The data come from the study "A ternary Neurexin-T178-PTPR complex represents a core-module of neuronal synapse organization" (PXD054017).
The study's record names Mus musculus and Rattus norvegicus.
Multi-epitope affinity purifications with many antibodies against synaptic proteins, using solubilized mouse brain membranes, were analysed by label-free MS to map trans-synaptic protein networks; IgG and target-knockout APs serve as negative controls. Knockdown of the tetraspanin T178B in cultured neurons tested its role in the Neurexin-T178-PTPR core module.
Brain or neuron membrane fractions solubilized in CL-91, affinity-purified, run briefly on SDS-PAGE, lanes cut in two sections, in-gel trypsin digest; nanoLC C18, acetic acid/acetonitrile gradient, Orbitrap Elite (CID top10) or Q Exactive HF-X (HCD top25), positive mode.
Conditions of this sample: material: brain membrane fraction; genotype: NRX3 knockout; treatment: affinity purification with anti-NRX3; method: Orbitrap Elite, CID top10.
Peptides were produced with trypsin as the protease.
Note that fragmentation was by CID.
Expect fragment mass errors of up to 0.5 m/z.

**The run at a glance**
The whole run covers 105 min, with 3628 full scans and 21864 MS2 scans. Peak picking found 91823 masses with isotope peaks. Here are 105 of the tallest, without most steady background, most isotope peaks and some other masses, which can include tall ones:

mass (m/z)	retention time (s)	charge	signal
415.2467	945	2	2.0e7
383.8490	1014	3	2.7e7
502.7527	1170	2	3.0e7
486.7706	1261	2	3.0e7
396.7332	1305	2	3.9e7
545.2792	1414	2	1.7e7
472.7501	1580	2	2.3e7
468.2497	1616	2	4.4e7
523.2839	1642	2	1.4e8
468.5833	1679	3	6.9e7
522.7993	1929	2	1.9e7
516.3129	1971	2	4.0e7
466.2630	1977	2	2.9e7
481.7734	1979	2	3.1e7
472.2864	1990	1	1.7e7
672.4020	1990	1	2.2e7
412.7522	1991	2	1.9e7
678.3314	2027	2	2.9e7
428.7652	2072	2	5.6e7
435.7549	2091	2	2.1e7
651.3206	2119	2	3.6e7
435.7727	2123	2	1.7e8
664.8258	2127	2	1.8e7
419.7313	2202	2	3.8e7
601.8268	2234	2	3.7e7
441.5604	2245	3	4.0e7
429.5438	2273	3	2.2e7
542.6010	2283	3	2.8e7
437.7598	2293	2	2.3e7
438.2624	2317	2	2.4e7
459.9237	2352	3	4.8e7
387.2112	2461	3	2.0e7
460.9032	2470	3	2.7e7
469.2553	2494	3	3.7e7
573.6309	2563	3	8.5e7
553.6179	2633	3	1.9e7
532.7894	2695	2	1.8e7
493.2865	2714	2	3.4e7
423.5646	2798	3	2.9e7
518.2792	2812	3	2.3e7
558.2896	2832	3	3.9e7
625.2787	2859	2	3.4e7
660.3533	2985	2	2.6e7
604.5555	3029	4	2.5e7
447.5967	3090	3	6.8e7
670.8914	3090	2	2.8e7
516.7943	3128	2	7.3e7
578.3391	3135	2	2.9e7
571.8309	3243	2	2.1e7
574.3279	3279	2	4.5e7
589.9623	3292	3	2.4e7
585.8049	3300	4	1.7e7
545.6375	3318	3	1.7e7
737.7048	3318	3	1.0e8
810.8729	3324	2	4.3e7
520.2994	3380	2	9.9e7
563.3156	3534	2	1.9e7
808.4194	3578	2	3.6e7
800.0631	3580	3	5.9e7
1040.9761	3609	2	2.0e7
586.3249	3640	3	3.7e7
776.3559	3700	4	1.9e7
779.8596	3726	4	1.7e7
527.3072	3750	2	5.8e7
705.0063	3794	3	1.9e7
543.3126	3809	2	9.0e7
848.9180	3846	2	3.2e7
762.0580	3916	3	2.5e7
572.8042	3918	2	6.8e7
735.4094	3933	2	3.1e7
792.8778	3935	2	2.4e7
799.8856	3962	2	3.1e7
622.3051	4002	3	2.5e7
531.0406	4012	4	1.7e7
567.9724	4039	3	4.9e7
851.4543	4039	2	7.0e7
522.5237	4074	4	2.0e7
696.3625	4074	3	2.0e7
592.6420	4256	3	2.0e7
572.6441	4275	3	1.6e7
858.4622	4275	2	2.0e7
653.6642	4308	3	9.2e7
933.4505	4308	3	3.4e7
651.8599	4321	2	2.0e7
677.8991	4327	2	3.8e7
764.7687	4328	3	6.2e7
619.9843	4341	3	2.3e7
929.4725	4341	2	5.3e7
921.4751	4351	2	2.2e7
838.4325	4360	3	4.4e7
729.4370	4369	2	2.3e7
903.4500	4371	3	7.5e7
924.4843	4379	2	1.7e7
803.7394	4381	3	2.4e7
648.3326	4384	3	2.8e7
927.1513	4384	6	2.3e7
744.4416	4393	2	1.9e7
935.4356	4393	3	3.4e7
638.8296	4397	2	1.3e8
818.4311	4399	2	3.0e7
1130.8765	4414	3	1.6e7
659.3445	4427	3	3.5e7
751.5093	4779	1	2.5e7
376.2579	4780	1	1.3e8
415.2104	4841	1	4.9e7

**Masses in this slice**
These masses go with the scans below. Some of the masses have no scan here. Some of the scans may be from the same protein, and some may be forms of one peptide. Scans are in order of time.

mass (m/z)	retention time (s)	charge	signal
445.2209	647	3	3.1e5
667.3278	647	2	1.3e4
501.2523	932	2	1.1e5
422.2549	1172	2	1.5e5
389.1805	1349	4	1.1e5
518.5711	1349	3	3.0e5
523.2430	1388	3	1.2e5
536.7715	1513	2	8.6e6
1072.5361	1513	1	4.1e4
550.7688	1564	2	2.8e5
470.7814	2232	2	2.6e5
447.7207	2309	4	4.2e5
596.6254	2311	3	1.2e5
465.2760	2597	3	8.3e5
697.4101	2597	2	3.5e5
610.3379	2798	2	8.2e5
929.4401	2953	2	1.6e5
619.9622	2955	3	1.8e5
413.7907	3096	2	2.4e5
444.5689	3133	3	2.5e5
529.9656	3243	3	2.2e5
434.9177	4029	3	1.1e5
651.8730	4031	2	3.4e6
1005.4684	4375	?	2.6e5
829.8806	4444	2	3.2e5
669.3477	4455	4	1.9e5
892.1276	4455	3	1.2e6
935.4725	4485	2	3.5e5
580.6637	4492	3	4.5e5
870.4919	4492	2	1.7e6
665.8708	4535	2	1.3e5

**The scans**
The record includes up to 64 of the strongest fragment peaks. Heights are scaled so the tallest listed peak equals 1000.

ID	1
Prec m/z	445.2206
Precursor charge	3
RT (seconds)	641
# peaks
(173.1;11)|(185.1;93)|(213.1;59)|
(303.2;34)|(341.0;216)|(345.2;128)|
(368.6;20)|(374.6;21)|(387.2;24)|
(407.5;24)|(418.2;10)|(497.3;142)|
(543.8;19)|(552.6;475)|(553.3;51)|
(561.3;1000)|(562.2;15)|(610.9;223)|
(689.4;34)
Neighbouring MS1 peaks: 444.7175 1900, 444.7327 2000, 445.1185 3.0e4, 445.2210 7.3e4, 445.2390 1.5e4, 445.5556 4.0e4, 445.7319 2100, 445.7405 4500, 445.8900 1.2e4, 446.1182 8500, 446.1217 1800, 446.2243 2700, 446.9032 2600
Match: IVQNC(cam)GTEKER
Confidence: very likely, 90%
Not ruled out: n/a
Source protein: Metal transporter CNNM4 (Cnnm4, Q69ZF7, Mus musculus)
Ion assignments: 561.3 y4 or y9++; 552.6 y9-H2O++ or y9-NH3++; 610.9 y10++; 341.0 b3; 497.3 y8++; 185.1 a2; 213.1 b2; 387.2 b7++; 407.5 y10+++; 374.6 y9+++

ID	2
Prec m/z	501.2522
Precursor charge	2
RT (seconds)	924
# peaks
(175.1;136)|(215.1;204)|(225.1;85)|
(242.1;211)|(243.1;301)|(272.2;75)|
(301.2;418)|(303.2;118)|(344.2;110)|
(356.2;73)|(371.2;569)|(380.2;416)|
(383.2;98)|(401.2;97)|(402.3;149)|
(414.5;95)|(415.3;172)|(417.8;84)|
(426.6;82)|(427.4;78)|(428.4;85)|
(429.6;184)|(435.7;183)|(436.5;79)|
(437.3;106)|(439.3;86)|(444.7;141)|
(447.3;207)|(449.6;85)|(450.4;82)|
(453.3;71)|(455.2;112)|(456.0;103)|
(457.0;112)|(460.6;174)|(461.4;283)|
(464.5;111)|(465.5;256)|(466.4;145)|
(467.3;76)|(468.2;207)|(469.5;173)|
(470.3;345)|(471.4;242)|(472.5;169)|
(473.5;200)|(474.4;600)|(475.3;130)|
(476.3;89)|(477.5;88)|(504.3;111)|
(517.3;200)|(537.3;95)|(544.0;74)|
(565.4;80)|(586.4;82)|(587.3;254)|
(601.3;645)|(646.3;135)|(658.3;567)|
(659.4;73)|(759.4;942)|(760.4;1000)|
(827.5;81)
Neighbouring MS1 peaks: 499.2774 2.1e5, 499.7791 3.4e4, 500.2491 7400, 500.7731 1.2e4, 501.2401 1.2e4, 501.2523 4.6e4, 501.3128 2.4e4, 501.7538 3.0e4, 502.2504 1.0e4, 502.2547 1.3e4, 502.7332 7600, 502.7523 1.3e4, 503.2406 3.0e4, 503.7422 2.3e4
Match: LETGPGGTNR
Confidence: near certain, 99%
Not ruled out: n/a
Source protein: NHS-like protein 2 (Nhsl2, B1AXH1, Mus musculus)
Ion assignments: 759.4 y8; 601.3 y6; 658.3 y7; 301.2 y6++; 380.2 y8++; 243.1 b2; 447.3 y4; 215.1 a2; 175.1 y1; 504.3 y5; 344.2 b3; 383.2 b4-H2O; 401.2 b4; 537.3 b6-H2O; 225.1 b2-H2O; 827.5 b9; 272.2 y2-NH3; 659.4 y7 13C

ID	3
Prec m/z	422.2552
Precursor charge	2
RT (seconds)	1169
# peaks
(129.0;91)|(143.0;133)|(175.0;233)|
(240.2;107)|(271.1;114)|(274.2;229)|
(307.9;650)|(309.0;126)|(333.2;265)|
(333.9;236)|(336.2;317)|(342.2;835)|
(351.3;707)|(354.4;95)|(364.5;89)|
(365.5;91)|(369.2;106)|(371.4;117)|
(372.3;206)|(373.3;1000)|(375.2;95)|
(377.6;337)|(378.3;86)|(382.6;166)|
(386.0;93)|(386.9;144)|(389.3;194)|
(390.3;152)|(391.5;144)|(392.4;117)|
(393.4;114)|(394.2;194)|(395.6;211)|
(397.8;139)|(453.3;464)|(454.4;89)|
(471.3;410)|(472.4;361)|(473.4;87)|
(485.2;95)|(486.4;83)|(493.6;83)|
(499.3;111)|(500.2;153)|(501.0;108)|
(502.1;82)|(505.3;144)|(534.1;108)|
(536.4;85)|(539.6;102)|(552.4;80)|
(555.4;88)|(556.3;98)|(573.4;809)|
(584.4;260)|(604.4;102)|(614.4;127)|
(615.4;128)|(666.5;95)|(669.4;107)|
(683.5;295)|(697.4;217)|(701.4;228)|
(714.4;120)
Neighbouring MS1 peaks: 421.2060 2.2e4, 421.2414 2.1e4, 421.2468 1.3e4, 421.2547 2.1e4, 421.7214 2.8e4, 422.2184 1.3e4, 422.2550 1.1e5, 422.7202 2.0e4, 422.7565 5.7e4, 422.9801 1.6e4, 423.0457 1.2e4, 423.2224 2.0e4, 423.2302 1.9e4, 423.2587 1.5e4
Match: AAQTVVVR
Confidence: near certain, 99%
Not ruled out: n/a
Source protein: WD repeat and coiled-coil-containing protein (Wdcp, A0A1Y7VJP4, Mus musculus)
Ion assignments: 373.3 y3; 573.4 y5; 351.3 y6++; 453.3 b5-H2O; 471.3 b5; 472.4 y4; 683.5 y6-H2O; 175.0 y1; 274.2 y2; 701.4 y6; 372.3 b4; 386.9 y7++; 143.0 b2; 271.1 b3; 669.4 b7; 454.4 b5-H2O 13C; 473.4 y4 13C

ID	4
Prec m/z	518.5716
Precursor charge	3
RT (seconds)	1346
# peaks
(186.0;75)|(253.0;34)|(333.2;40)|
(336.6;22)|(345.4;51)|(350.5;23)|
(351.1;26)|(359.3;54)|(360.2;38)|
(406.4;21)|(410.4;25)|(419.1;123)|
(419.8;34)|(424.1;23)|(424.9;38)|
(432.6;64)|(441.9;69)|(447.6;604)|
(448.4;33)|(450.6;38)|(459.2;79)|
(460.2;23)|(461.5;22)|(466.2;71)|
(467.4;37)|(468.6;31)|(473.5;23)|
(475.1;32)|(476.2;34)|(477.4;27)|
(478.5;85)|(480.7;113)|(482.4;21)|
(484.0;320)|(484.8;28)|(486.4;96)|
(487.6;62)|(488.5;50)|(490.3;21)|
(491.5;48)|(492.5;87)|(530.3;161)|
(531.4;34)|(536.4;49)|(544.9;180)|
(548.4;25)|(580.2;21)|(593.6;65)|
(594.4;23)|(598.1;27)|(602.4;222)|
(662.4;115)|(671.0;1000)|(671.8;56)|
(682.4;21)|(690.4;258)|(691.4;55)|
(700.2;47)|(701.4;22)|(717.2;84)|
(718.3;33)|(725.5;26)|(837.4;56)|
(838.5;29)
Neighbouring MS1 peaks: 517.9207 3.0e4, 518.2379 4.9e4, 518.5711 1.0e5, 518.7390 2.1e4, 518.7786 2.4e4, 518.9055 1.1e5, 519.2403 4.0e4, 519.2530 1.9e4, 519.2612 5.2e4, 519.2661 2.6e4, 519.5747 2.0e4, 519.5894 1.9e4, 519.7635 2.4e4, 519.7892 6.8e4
Match: NVHDNHFC(cam)AVNAR
Confidence: near certain, 99%
Not ruled out: n/a
Source protein: Coronin-2B (Coro2b, Q8BH44, Mus musculus)
Ion assignments: 671.0 y11++; 447.6 y11+++; 690.4 y6; 602.4 y10++; 544.9 y9++; 530.3 y5; 419.1 y7++; 480.7 y12+++; 717.2 b6; 459.2 y4; 466.2 b4; 837.4 y7; 691.4 y6 13C; 333.2 b3-H2O; 531.4 y5 13C; 718.3 b6 13C; 838.5 y7 13C; 351.1 b3; 460.2 y4 13C; 580.2 b5

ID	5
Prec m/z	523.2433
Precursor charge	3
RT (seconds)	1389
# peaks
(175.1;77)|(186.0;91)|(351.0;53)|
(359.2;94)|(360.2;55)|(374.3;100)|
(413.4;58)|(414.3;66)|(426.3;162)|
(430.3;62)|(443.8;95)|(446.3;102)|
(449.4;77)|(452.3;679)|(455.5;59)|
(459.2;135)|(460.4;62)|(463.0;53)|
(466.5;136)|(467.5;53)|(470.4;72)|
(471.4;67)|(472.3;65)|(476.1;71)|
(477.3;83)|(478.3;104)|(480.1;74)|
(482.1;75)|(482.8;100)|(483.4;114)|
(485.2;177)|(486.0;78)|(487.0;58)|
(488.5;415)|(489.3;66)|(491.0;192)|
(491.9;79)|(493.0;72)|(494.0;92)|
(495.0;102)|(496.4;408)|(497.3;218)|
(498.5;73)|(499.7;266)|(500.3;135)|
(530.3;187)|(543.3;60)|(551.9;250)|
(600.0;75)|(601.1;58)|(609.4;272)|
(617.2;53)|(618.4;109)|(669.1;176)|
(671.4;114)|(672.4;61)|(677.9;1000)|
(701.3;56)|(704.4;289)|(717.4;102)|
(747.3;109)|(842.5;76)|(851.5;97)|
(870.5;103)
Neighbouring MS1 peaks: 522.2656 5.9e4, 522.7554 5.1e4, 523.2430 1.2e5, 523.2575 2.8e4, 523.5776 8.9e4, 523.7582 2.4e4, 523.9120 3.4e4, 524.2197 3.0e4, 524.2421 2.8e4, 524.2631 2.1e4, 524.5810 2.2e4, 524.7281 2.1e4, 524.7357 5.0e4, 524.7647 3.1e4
Relative to scan 4, the neutral mass is about 14.02 Da heavier. The peaks in common include scan 4's b6, y4 and y5. Moved by the same mass, divided by the ion's charge: that scan's y6 to 704.4, y7 to 851.5, y7++ to 426.3, y9++ to 551.9, y10++ to 609.4.
Match: NVHDNHFC(pam)AVNAR
Confidence: very likely, 90%
Not ruled out: n/a
Source protein: Coronin-2B (Coro2b, Q8BH44, Mus musculus)
Ion assignments: 677.9 y11++; 452.3 y11+++; 704.4 y6; 609.4 y10++; 551.9 y9++; 530.3 y5; 426.3 y7++; 459.2 y4; 495.0 y8++; 717.4 b6; 851.5 y7; 359.2 b6++; 175.1 y1

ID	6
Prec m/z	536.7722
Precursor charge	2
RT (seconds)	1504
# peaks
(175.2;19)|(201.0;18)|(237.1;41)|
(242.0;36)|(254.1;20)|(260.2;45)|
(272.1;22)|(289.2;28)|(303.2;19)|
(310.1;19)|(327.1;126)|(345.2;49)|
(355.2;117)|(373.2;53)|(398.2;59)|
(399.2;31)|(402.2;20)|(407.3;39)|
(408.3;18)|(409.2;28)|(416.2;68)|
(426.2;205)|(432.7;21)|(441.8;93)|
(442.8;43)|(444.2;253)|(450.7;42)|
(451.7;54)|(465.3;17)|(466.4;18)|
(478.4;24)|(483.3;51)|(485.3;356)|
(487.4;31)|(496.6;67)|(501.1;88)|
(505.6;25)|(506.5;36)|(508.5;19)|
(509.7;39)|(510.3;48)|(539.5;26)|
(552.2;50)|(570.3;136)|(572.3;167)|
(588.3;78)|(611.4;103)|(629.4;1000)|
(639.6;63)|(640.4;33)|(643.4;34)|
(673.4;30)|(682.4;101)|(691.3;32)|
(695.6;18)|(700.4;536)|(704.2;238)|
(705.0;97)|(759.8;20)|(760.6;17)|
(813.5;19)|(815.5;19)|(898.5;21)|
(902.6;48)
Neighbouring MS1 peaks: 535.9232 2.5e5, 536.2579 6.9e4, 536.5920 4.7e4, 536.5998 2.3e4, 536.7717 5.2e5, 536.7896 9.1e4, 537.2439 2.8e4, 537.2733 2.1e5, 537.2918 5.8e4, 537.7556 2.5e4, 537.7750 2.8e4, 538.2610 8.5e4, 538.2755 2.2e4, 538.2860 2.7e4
Match: GDSLAGSPVNR
Confidence: near certain, 99%
Not ruled out: n/a
Source protein: Metal transporter (Cnnm1, A0A286YDL2, Mus musculus)
Ion assignments: 629.4 y6; 700.4 y7; 485.3 y4; 444.2 b5; 426.2 b5-H2O; 572.3 y5; 570.3 b7-H2O; 355.2 b4-H2O; 611.4 y6-H2O; 682.4 y7-H2O; 441.8 y9-H2O++; 501.1 b6; 588.3 b7; 416.2 a5; 373.2 b4; 483.3 b6-H2O; 345.2 a4; 260.2 b3; 407.3 y8++; 242.0 b3-H2O; 289.2 y2; 272.1 y2-NH3; 898.5 b10; 175.2 y1

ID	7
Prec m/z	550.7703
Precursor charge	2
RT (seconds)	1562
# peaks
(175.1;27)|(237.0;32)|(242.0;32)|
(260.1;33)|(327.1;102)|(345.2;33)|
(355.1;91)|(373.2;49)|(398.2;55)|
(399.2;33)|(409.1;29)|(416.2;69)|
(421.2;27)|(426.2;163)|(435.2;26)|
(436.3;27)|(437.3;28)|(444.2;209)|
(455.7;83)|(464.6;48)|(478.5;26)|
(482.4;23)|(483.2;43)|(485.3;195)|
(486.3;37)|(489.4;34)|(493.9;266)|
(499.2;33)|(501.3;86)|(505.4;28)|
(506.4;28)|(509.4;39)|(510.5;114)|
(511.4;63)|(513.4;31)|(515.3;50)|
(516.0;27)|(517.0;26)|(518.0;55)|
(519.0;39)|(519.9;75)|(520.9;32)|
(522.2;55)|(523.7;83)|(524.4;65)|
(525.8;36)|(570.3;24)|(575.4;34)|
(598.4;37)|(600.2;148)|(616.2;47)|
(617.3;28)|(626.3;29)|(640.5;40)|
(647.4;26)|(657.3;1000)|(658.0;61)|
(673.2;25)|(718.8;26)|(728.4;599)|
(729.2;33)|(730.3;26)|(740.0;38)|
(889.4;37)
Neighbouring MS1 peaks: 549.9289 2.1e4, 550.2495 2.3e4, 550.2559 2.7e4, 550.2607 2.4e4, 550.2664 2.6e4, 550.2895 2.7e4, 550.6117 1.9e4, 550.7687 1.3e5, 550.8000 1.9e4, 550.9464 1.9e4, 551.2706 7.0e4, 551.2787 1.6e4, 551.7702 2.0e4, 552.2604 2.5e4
Relative to scan 6, this peptide measures about 28.00 Da heavier. Recurring here: that scan's b3, b4, b5, b6, y1 and y4. Shifted by that mass: that scan's b7 to 616.2, y5 to 600.2, y6 to 657.3, y7 to 728.4.
Match: GDSLAGS(fo)PVNR
Confidence: very likely, 90%
Not ruled out: n/a
Source protein: Metal transporter (Cnnm1, A0A286YDL2, Mus musculus)
Ion assignments: 657.3 y6; 728.4 y7; 444.2 b5; 485.3 y4; 426.2 b5-H2O; 600.2 y5; 355.1 b4-H2O; 501.3 b6; 455.7 y9-H2O++; 416.2 a5; 373.2 b4; 616.2 b7; 483.2 b6-H2O; 486.3 y4 13C; 345.2 a4; 260.1 b3; 729.2 y7 13C; 242.0 b3-H2O; 175.1 y1

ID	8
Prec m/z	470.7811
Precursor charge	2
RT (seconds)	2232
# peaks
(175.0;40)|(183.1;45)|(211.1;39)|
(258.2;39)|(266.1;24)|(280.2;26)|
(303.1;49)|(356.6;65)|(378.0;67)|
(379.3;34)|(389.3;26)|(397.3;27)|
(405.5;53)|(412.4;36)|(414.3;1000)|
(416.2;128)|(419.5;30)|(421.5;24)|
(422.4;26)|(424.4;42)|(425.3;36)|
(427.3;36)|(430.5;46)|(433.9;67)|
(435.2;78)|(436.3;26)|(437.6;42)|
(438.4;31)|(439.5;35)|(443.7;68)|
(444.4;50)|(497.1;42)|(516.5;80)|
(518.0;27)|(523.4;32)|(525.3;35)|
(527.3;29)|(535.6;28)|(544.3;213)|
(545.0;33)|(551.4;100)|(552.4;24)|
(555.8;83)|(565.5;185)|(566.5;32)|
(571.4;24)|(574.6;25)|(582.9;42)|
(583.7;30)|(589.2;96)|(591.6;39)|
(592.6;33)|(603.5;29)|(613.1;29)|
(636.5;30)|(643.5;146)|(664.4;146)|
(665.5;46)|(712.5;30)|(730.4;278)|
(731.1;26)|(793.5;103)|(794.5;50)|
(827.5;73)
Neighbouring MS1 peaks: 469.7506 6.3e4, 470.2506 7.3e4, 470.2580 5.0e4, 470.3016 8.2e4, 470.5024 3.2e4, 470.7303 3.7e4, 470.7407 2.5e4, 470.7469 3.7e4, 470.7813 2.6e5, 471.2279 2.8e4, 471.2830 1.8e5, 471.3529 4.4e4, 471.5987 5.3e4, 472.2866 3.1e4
Match: LPSVQLQR
Confidence: near certain, 99%
Not ruled out: n/a
Source protein: Pannexin-2 (Panx2, Q6IMP4, Mus musculus)
Ion assignments: 414.3 y7++; 730.4 y6; 544.3 y4; 643.5 y5; 416.2 y3; 827.5 y7; 303.1 y2; 183.1 a2; 175.0 y1; 211.1 b2; 525.3 b5; 379.3 b4-H2O; 712.5 y6-H2O; 527.3 y4-NH3; 397.3 b4; 280.2 b3-H2O

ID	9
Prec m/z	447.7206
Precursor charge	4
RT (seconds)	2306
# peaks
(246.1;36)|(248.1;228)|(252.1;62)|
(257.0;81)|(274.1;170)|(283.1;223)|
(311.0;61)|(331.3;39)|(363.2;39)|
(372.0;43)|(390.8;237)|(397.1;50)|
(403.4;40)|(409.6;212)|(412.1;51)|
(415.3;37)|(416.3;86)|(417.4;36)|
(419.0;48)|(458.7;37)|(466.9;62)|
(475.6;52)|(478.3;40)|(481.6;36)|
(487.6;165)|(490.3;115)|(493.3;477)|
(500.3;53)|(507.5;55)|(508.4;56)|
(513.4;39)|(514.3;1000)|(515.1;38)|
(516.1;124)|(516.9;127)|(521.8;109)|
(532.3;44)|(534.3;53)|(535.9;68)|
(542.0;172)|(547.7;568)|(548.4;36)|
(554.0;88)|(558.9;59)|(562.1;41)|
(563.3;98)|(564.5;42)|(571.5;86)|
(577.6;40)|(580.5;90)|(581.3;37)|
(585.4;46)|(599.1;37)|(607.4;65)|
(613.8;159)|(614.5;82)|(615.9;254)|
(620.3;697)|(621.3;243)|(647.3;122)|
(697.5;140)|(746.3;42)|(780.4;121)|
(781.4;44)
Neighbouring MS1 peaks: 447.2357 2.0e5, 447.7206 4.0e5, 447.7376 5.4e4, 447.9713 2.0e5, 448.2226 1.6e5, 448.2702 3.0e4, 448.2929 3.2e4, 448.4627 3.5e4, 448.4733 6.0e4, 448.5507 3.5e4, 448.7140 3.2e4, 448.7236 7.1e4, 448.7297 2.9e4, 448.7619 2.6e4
Match: FYNHPVHFVFHDTK
Confidence: very likely, 95%
Not ruled out: n/a
Source protein: Metal transporter CNNM4 (Cnnm4, Q69ZF7, Mus musculus)
Ion assignments: 514.3 b12+++; 547.7 y13+++; 493.3 y12+++; 248.1 y2; 283.1 a2; 613.8 y10++; 516.1 y8++; 647.3 y5; 521.8 b8++; 571.5 b9++; 311.0 b2; 500.3 y4; 746.3 y6; 363.2 y3

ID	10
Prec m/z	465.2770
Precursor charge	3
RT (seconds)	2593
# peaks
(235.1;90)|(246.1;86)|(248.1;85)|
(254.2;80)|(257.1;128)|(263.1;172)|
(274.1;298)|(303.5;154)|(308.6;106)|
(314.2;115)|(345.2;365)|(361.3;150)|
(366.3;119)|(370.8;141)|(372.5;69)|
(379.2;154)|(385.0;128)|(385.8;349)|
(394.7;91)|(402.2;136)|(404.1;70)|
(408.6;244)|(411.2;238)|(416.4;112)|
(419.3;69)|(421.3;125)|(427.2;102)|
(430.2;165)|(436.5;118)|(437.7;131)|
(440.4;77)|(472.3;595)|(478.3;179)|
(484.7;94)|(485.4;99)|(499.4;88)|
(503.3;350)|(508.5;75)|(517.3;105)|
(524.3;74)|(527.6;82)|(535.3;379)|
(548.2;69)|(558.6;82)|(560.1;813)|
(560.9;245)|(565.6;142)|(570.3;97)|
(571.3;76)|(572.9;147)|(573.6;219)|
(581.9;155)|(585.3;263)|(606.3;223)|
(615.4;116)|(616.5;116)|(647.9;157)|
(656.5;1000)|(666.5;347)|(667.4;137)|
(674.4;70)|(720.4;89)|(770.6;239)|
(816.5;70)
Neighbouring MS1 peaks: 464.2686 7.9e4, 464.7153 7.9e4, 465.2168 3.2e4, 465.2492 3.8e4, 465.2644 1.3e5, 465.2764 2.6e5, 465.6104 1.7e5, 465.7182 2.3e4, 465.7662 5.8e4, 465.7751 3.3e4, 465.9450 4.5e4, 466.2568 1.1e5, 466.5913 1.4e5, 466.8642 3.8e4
Match: HGLAVGANTIVLTK
Confidence: near certain, 99%
Not ruled out: n/a
Source protein: Metal transporter CNNM4 (Cnnm4, Q69ZF7, Mus musculus)
Ion assignments: 535.3 b6; 411.2 b9++; 606.3 b7; 478.3 b5; 430.2 y8++; 379.2 b4; 361.3 y3; 517.3 b11++ or b6-H2O; 394.7 y7++; 720.4 b8; 248.1 y2; 674.4 y6

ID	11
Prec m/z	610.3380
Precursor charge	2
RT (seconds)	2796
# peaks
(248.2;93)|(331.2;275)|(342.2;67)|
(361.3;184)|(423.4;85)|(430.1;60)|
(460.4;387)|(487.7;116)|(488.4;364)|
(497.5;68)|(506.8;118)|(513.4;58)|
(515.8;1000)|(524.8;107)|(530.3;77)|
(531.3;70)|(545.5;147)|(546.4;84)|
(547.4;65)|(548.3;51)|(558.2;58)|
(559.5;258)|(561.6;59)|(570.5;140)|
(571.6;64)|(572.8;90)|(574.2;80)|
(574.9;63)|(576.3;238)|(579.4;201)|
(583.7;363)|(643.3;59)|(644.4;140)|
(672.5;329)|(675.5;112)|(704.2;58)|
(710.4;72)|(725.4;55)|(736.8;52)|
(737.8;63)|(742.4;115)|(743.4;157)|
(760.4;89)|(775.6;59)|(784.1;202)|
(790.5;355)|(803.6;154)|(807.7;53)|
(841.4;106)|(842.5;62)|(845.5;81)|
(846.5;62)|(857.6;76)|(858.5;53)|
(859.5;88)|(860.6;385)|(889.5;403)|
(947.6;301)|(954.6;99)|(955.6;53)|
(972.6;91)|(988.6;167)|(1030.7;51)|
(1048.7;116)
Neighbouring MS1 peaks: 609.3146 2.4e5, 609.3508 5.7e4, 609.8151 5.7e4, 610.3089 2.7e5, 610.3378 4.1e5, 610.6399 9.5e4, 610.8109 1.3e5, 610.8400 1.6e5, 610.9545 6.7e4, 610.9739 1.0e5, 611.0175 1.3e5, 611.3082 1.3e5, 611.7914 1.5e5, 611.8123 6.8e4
Match: GNTSGMLVVITK
Confidence: near certain, 99%
Not ruled out: n/a
Source protein: Metal transporter CNNM4 (Cnnm4, Q69ZF7, Mus musculus)
Ion assignments: 460.4 y4; 860.6 y8; 672.5 y6; 947.6 y9; 559.5 y5; 361.3 y3; 743.4 b8-NH3; 803.6 y7; 644.4 b7-NH3; 1048.7 y10; 742.4 b8-H2O; 524.8 y10++; 841.4 b9-H2O; 954.6 b10-H2O; 248.2 y2; 972.6 b10; 760.4 b8; 859.5 b9; 530.3 b6-H2O; 342.2 b4-H2O; 643.3 b7-H2O; 1030.7 y10-H2O

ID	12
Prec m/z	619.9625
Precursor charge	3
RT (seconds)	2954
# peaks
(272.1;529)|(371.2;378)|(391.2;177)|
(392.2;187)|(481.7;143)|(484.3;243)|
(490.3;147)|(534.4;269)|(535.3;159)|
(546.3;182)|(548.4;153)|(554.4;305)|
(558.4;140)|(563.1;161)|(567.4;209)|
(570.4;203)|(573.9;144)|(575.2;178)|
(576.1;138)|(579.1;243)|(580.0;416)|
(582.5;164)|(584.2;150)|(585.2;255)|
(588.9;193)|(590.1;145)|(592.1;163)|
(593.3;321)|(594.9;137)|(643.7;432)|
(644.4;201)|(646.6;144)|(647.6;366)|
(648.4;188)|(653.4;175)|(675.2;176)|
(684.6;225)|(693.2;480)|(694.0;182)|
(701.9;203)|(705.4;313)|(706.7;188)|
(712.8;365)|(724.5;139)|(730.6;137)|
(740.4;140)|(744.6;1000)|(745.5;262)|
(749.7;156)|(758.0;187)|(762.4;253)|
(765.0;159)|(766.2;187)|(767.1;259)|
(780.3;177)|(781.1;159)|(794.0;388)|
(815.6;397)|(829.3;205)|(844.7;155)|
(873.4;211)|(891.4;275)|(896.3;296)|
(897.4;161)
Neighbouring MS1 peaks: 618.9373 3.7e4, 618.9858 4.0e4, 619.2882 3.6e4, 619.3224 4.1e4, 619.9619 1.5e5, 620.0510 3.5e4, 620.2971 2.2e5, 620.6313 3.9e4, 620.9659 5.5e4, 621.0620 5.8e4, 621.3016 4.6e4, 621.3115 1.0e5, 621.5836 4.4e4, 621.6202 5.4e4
Match: INVYYNEAT(fo)GGNYVPR
Confidence: very likely, 90%
Not ruled out: n/a
Source protein: Tubulin beta-4A chain (Tubb4a, Q9D6F9, Mus musculus)
Ion assignments: 744.6 b13++; 272.1 y2; 815.6 y14++; 794.0 b14++; 371.2 y3; 705.4 y6; 896.3 b7; 891.4 y8; 534.4 y4; 762.4 y7; 484.3 b8++; 546.3 y10++; 653.4 b5; 897.4 b7 13C; 490.3 b4; 481.7 y9++

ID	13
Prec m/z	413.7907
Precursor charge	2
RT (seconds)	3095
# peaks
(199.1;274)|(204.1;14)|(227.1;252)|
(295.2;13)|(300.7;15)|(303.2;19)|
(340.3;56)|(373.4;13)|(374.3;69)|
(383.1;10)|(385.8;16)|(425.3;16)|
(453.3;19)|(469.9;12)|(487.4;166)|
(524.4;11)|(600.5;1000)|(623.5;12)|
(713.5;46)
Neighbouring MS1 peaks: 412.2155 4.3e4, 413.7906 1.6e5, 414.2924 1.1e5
Match: LLLIAVGK
Confidence: near certain, 99%
Not ruled out: n/a
Source protein: WD repeat and coiled-coil-containing protein (Wdcp, A0A1Y7VJP4, Mus musculus)
Ion assignments: 600.5 y6; 199.1 a2; 227.1 b2; 487.4 y5; 374.3 y4; 340.3 b3; 713.5 y7; 303.2 y3; 623.5 b6; 524.4 b5

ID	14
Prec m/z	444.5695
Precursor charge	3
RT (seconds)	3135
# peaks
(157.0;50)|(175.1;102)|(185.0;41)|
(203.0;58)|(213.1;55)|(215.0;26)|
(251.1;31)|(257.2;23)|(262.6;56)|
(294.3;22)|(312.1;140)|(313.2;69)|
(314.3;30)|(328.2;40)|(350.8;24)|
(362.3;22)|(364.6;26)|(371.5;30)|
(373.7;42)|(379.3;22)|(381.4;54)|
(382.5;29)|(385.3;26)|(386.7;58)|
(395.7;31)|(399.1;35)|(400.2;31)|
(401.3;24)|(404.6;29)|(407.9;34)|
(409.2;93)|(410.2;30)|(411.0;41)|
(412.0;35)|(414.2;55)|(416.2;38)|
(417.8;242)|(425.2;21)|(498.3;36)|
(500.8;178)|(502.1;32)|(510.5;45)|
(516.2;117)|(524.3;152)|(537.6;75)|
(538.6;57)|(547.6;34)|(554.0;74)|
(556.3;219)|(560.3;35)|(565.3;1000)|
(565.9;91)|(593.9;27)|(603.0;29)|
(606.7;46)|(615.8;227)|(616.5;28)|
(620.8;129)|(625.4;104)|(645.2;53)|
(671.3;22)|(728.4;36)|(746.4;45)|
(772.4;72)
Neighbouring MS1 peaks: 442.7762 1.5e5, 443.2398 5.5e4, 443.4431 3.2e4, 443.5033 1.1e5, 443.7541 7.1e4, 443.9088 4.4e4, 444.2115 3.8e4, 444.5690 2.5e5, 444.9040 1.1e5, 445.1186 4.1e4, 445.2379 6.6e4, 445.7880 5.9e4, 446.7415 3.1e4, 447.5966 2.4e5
Match: TTEDLFTVIHR
Confidence: near certain, 99%
Not ruled out: n/a
Source protein: NHS-like protein 2 (Nhsl2, B1AXH1, Mus musculus)
Ion assignments: 565.3 y9++; 615.8 y10++; 556.3 y9-H2O++; 500.8 y8++; 524.3 y4; 312.1 y2; 625.4 y5; 175.1 y1; 772.4 y6; 203.0 b2; 386.7 y6++; 425.2 y3

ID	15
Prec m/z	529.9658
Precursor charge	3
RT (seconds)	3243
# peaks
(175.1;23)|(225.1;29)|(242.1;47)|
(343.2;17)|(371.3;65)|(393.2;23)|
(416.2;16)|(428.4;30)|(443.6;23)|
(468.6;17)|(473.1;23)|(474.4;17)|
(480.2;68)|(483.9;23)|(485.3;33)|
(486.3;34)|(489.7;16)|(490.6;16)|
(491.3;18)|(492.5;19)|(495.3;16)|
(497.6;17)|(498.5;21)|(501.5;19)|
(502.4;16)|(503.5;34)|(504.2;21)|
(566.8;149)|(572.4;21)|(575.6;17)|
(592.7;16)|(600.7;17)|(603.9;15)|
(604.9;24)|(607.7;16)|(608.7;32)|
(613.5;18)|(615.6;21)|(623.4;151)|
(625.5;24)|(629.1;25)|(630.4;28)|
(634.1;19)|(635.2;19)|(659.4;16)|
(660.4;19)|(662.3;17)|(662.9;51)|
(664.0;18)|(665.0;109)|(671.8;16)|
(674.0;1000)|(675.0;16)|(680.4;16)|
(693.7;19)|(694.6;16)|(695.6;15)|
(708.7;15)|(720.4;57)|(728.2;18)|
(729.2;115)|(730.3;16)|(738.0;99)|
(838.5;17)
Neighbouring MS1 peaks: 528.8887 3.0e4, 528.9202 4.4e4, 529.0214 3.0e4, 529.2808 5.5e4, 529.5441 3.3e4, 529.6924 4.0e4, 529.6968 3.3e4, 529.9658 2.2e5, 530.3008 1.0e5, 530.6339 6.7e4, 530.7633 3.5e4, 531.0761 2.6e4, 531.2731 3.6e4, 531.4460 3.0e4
Match: IQTLIYDALERPR
Confidence: near certain, 99%
Not ruled out: n/a
Source protein: Potassium voltage-gated channel subfamily KQT member 3 (Kcnq3, Q8K3F6, Mus musculus)
Ion assignments: 674.0 y11++; 623.4 y10++; 566.8 y9++; 729.2 y12-H2O++ or y12-NH3++; 665.0 y11-H2O++; 738.0 y12++; 371.3 y6++; 242.1 b2; 225.1 b2-NH3; 175.1 y1

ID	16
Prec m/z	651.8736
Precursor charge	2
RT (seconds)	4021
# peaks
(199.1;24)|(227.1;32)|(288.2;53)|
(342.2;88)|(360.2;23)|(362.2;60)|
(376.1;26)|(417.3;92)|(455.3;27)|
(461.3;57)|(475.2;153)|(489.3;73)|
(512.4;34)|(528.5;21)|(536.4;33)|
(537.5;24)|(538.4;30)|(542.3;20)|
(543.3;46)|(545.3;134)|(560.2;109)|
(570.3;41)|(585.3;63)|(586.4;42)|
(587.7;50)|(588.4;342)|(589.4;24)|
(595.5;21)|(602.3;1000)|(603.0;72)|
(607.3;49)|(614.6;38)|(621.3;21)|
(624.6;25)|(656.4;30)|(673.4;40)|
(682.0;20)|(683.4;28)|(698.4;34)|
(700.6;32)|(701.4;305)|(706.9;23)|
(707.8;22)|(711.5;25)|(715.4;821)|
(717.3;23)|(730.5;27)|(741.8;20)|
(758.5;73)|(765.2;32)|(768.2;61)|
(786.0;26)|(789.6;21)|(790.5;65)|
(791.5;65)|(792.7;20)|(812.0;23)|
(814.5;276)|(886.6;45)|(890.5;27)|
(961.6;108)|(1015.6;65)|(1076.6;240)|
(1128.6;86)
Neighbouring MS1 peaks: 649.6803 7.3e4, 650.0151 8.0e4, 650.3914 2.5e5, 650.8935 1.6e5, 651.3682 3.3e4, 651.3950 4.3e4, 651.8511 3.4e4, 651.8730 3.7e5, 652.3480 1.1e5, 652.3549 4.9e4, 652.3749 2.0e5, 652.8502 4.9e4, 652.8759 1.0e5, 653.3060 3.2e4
Match: LLDFVLGQEIR
Confidence: near certain, 99%
Not ruled out: n/a
Source protein: Metal transporter CNNM4 (Cnnm4, Q69ZF7, Mus musculus)
Ion assignments: 602.3 y5; 715.4 y6; 588.4 b5; 701.4 b6; 814.5 y7; 1076.6 y9; 545.3 y4; 961.6 y8; 417.3 y3; 342.2 b3; 1128.6 b10; 489.3 b4; 758.5 b7; 1015.6 b9; 585.3 y5-NH3; 461.3 a4; 288.2 y2; 886.6 b8; 570.3 b5-H2O; 673.4 a6; 698.4 y6-NH3; 227.1 b2; 683.4 b6-H2O; 730.5 a7; 199.1 a2; 589.4 b5 13C; 595.5 y10++

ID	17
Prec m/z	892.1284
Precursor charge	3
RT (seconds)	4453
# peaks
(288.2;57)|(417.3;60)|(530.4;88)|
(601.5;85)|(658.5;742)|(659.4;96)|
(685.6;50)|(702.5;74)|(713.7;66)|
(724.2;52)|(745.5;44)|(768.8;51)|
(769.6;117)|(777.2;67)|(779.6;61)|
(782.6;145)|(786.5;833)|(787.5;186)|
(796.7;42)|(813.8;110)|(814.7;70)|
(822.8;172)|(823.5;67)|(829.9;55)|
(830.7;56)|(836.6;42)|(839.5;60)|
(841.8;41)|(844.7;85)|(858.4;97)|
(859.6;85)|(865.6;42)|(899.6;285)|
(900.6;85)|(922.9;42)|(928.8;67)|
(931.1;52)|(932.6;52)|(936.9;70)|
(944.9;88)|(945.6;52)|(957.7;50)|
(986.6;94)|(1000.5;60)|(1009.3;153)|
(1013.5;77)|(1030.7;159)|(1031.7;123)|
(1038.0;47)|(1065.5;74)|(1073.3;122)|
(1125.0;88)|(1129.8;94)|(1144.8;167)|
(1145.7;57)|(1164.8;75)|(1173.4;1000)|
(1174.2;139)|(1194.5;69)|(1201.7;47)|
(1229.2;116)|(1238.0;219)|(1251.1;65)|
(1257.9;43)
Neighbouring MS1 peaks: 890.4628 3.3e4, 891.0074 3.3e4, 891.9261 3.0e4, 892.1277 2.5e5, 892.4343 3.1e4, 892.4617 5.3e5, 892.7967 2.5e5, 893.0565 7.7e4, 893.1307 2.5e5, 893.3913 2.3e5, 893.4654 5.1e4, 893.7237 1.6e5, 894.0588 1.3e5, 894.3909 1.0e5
Match: VTEPYNDLVKEELNMIQGALELR
Confidence: near certain, 99%
Not ruled out: n/a
Source protein: Metal transporter CNNM4 (Cnnm4, Q69ZF7, Mus musculus)
Ion assignments: 1173.4 y20++; 786.5 y7; 658.5 y6; 899.6 y8; 1238.0 y21++; 787.5 y7 13C; 822.8 y14++ or b14++; 1144.8 y10; 1030.7 y9; 1009.3 b17++; 782.6 y20+++; 1073.3 b19++; 769.6 y7-NH3; 659.4 y6 13C; 1129.8 b20++; 1125.0 y19++; 944.9 b16++; 530.4 y4; 900.6 y8 13C; 601.5 y5; 928.8 y16++; 417.3 y3; 1145.7 y10 13C; 288.2 y2; 932.6 b8; 1257.9 y11

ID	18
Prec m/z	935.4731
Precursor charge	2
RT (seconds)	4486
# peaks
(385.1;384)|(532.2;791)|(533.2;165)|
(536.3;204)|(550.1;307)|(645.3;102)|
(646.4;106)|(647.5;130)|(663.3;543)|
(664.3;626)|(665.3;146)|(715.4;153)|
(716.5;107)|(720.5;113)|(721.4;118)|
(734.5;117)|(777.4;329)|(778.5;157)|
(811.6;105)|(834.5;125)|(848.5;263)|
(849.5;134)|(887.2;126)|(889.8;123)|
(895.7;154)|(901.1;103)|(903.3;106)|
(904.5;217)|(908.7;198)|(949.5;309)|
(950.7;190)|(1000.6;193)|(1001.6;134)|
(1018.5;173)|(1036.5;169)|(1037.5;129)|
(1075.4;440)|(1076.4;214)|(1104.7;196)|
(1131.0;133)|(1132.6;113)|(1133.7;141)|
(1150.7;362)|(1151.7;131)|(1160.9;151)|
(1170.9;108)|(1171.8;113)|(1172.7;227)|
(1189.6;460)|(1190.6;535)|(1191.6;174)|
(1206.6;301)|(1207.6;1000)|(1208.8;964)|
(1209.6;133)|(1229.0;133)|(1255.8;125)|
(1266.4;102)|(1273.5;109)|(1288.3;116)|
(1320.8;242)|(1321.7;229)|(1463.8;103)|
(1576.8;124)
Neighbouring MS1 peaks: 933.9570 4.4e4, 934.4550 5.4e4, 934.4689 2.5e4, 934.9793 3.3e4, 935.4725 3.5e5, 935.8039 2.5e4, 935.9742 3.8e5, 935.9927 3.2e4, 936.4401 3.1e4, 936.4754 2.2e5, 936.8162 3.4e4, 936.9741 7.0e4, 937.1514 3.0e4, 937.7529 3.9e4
Match: (fo)-MAATFIGNSTAIQELFK
Confidence: likely, 80%
Not ruled out: MAAT(fo)FIGNSTAIQELFK (long shot, 10%)
Source protein: Tubulin beta-4A chain (Tubb4a, Q9D6F9, Mus musculus)
Ion assignments, assuming the first: 1207.6 y11; 532.2 b5-H2O; 664.3 y5; 663.3 b6; 1190.6 y11-NH3; 1075.4 b11-H2O; 385.1 b4-H2O; 1150.7 y10; 777.4 y6; 949.5 y8; 550.1 b5; 1206.6 b12; 848.5 y7; 1320.8 y12; 1321.7 y12 13C; 1076.4 b11-H2O 13C; 536.3 y4; 950.7 y8 13C; 1191.6 y11-NH3 13C; 1018.5 y9-H2O; 1036.5 y9; 533.2 b5-H2O 13C; 778.5 y6 13C; 665.3 y5 13C; 849.5 y7 13C; 1151.7 y10 13C; 1037.5 y9 13C; 1576.8 b15; 734.5 y13++; 720.5 b7; 1132.6 y10-H2O; 646.4 y5-H2O; 903.3 b9-H2O; 1463.8 b14; 645.3 b6-H2O

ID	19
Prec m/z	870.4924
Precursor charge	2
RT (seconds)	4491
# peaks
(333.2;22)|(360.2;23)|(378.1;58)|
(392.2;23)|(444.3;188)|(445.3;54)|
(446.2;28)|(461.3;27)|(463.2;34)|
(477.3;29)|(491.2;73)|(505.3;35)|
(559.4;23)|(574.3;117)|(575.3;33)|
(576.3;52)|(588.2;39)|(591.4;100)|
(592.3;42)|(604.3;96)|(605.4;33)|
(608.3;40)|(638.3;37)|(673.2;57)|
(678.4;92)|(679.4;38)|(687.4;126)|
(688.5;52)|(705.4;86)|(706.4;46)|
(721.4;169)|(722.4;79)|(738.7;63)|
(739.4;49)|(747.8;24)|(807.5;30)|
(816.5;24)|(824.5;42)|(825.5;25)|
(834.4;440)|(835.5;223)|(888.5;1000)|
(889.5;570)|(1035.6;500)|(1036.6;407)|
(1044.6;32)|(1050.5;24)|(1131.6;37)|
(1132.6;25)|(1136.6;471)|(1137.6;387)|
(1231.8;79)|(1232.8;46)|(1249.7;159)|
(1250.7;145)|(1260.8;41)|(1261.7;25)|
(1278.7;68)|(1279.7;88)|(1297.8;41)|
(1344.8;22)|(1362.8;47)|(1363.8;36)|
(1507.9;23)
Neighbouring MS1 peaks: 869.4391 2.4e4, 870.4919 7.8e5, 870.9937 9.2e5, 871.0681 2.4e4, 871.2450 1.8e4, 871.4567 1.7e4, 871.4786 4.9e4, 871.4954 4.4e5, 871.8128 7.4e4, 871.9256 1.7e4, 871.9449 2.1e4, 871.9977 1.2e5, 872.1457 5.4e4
Match: VFMLLTFPLSFPISK
Confidence: near certain, 99%
Not ruled out: n/a
Source protein: Metal transporter CNNM4 (Cnnm4, Q69ZF7, Mus musculus)
Ion assignments: 888.5 y8; 889.5 y8 13C; 1035.6 y9; 1136.6 y10; 834.4 b7-H2O; 1036.6 y9 13C; 1137.6 y10 13C; 835.5 b7-H2O 13C; 444.3 y4; 1249.7 y11; 1250.7 y11 13C; 687.4 b6-H2O; 574.3 y5-NH3; 591.4 y5; 604.3 b5; 678.4 y6; 1279.7 b11-NH3; 705.4 b6; 1231.8 y11-H2O; 491.2 b4; 1278.7 b11-H2O; 378.1 b3; 445.3 y4 13C; 688.5 b6-H2O 13C; 576.3 a5; 1362.8 y12; 706.4 b6 13C; 1232.8 y11-H2O 13C; 824.5 a7; 592.3 y5 13C; 679.4 y6 13C; 1131.6 b10-H2O; 1363.8 y12 13C; 463.2 a4; 605.4 b5 13C; 575.3 y5-NH3 13C; 1044.6 b9-H2O; 1132.6 b10-H2O 13C; 360.2 b3-H2O; 1344.8 y12-H2O

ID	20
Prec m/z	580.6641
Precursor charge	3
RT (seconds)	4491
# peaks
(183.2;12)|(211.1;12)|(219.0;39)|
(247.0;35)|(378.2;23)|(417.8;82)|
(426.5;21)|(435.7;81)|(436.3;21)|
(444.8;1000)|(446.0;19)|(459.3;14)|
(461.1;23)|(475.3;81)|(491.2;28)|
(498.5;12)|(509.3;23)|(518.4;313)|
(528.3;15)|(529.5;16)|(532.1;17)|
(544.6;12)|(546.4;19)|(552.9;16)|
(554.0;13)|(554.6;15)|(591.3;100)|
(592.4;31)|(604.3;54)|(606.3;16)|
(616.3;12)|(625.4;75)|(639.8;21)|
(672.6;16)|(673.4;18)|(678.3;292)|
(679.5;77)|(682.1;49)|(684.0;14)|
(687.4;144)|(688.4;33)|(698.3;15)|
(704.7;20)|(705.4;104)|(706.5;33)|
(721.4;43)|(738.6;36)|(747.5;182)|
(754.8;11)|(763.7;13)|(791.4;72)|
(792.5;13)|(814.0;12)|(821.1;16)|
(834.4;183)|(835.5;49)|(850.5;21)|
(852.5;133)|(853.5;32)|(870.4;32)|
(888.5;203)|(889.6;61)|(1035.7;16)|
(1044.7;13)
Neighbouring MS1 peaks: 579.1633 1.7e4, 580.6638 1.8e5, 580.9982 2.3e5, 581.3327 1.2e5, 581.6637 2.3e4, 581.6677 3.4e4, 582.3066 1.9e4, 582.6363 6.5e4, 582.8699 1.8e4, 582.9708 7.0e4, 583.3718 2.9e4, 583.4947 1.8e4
The same neutral mass as scan 19, in a different charge state and at about the same time. Recurring here: scan 19's b3, b4, b5, b6, y5, y6 and y8.
Match: VFMLLTFPLSFPISK
Confidence: near certain, 99%
Not ruled out: n/a
Source protein: Metal transporter CNNM4 (Cnnm4, Q69ZF7, Mus musculus)
Ion assignments: 444.8 y8++; 518.4 y9++; 678.3 y6; 888.5 y8; 834.4 b7-H2O; 747.5 y13++; 687.4 b6-H2O; 852.5 b7; 705.4 b6; 591.3 y5; 417.8 b7-H2O++; 435.7 y8-H2O++; 475.3 b8++; 679.5 y6 13C; 625.4 y11++; 791.4 y7; 889.6 y8 13C; 604.3 b5; 682.1 y12++; 835.5 b7-H2O 13C; 219.0 a2; 247.0 b2; 706.5 b6 13C; 870.4 y8-H2O; 853.5 b7 13C; 592.4 y5 13C; 491.2 b4; 509.3 y9-H2O++; 378.2 b3; 639.8 b11-H2O++; 792.5 y7 13C

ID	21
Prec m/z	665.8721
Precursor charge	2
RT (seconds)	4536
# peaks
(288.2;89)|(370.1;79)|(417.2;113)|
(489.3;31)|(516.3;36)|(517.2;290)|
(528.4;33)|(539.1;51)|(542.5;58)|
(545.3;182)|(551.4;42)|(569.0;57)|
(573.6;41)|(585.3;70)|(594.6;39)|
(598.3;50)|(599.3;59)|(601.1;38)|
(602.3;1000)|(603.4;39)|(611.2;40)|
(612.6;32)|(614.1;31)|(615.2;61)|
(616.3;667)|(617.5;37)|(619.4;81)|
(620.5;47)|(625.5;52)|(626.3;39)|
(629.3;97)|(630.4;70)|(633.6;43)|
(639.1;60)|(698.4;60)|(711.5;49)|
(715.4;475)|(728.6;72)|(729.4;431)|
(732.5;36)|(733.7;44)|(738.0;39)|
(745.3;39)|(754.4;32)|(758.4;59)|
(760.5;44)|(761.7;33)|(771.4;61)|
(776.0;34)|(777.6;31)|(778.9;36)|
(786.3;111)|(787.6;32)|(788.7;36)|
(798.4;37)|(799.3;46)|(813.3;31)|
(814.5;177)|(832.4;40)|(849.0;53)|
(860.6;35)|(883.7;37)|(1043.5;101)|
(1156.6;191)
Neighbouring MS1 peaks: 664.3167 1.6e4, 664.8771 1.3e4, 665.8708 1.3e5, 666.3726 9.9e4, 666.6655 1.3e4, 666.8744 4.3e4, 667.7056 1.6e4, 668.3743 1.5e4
Against scan 16, the neutral mass is about 28.00 Da heavier. Recurring here: that scan's y2, y3, y4, y5, y6 and y7. Shifted by that mass: scan 16's b3 to 370.1, b4 to 517.2, b5 to 616.3, b6 to 729.4, b7 to 786.3.
Match: (fo)-LLDFVLGQEIR
Confidence: very likely, 90%
Not ruled out: n/a
Source protein: Metal transporter CNNM4 (Cnnm4, Q69ZF7, Mus musculus)
Ion assignments: 602.3 y5; 616.3 b5; 715.4 y6; 729.4 b6; 517.2 b4; 1156.6 b10; 545.3 y4; 814.5 y7; 417.2 y3; 786.3 b7; 1043.5 b9; 288.2 y2; 370.1 b3; 585.3 y5-NH3; 698.4 y6-NH3; 598.3 b5-H2O; 603.4 y5 13C; 489.3 a4

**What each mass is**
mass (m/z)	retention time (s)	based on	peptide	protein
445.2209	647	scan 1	IVQNC(cam)GTEKER	Cnnm4
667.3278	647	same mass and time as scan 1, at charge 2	IVQNC(cam)GTEKER	Cnnm4
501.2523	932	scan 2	LETGPGGTNR	Nhsl2
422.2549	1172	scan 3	AAQTVVVR	Wdcp
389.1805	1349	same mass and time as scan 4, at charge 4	NVHDNHFC(cam)AVNAR	Coro2b
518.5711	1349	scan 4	NVHDNHFC(cam)AVNAR	Coro2b
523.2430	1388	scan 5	NVHDNHFC(pam)AVNAR	Coro2b
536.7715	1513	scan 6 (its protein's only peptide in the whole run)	GDSLAGSPVNR	Cnnm1 (rests on one peptide)
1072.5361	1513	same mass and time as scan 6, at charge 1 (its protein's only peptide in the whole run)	GDSLAGSPVNR	Cnnm1 (rests on one peptide)
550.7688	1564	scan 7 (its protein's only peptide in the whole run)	GDSLAGS(fo)PVNR	Cnnm1 (rests on one peptide)
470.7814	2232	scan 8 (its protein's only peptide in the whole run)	LPSVQLQR	Panx2 (rests on one peptide)
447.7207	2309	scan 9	FYNHPVHFVFHDTK	Cnnm4
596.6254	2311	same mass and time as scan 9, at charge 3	FYNHPVHFVFHDTK	Cnnm4
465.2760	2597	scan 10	HGLAVGANTIVLTK	Cnnm4
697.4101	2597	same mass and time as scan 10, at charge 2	HGLAVGANTIVLTK	Cnnm4
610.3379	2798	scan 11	GNTSGMLVVITK	Cnnm4
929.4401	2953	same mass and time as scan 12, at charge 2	INVYYNEAT(fo)GGNYVPR	Tubb4a
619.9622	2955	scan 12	INVYYNEAT(fo)GGNYVPR	Tubb4a
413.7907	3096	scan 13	LLLIAVGK	Wdcp
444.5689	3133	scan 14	TTEDLFTVIHR	Nhsl2
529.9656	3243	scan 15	IQTLIYDALERPR	Kcnq3
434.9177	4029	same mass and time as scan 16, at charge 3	LLDFVLGQEIR	Cnnm4
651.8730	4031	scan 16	LLDFVLGQEIR	Cnnm4
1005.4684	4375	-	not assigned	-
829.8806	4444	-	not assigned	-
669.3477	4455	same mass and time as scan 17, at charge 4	VTEPYNDLVKEELNMIQGALELR	Cnnm4
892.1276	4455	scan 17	VTEPYNDLVKEELNMIQGALELR	Cnnm4
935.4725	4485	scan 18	(fo)-MAATFIGNSTAIQELFK (site uncertain)	Tubb4a
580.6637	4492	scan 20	VFMLLTFPLSFPISK	Cnnm4
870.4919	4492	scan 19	VFMLLTFPLSFPISK	Cnnm4
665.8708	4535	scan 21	(fo)-LLDFVLGQEIR	Cnnm4

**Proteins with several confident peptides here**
- Scans 1, 9, 10, 11, 16, 17, 19, 20 and 21: 7 peptides of Metal transporter CNNM4 (Cnnm4, Q69ZF7, Mus musculus). These scans cover residues 123-134, 213-223, 291-330, 344-366 and 441-454 of its 771 residues.
- Scans 2 and 14: 2 peptides of NHS-like protein 2 (Nhsl2, B1AXH1, Mus musculus). These scans cover residues 483-492 and 1103-1113 of its 1219 residues.
- Scans 3 and 13: 2 peptides of WD repeat and coiled-coil-containing protein (Wdcp, A0A1Y7VJP4, Mus musculus). These scans cover residues 390-397 and 658-665 of its 710 residues.
- Scans 12 and 18: 2 peptides of Tubulin beta-4A chain (Tubb4a, Q9D6F9, Mus musculus). These scans cover residues 47-62 and 363-379 of its 444 residues.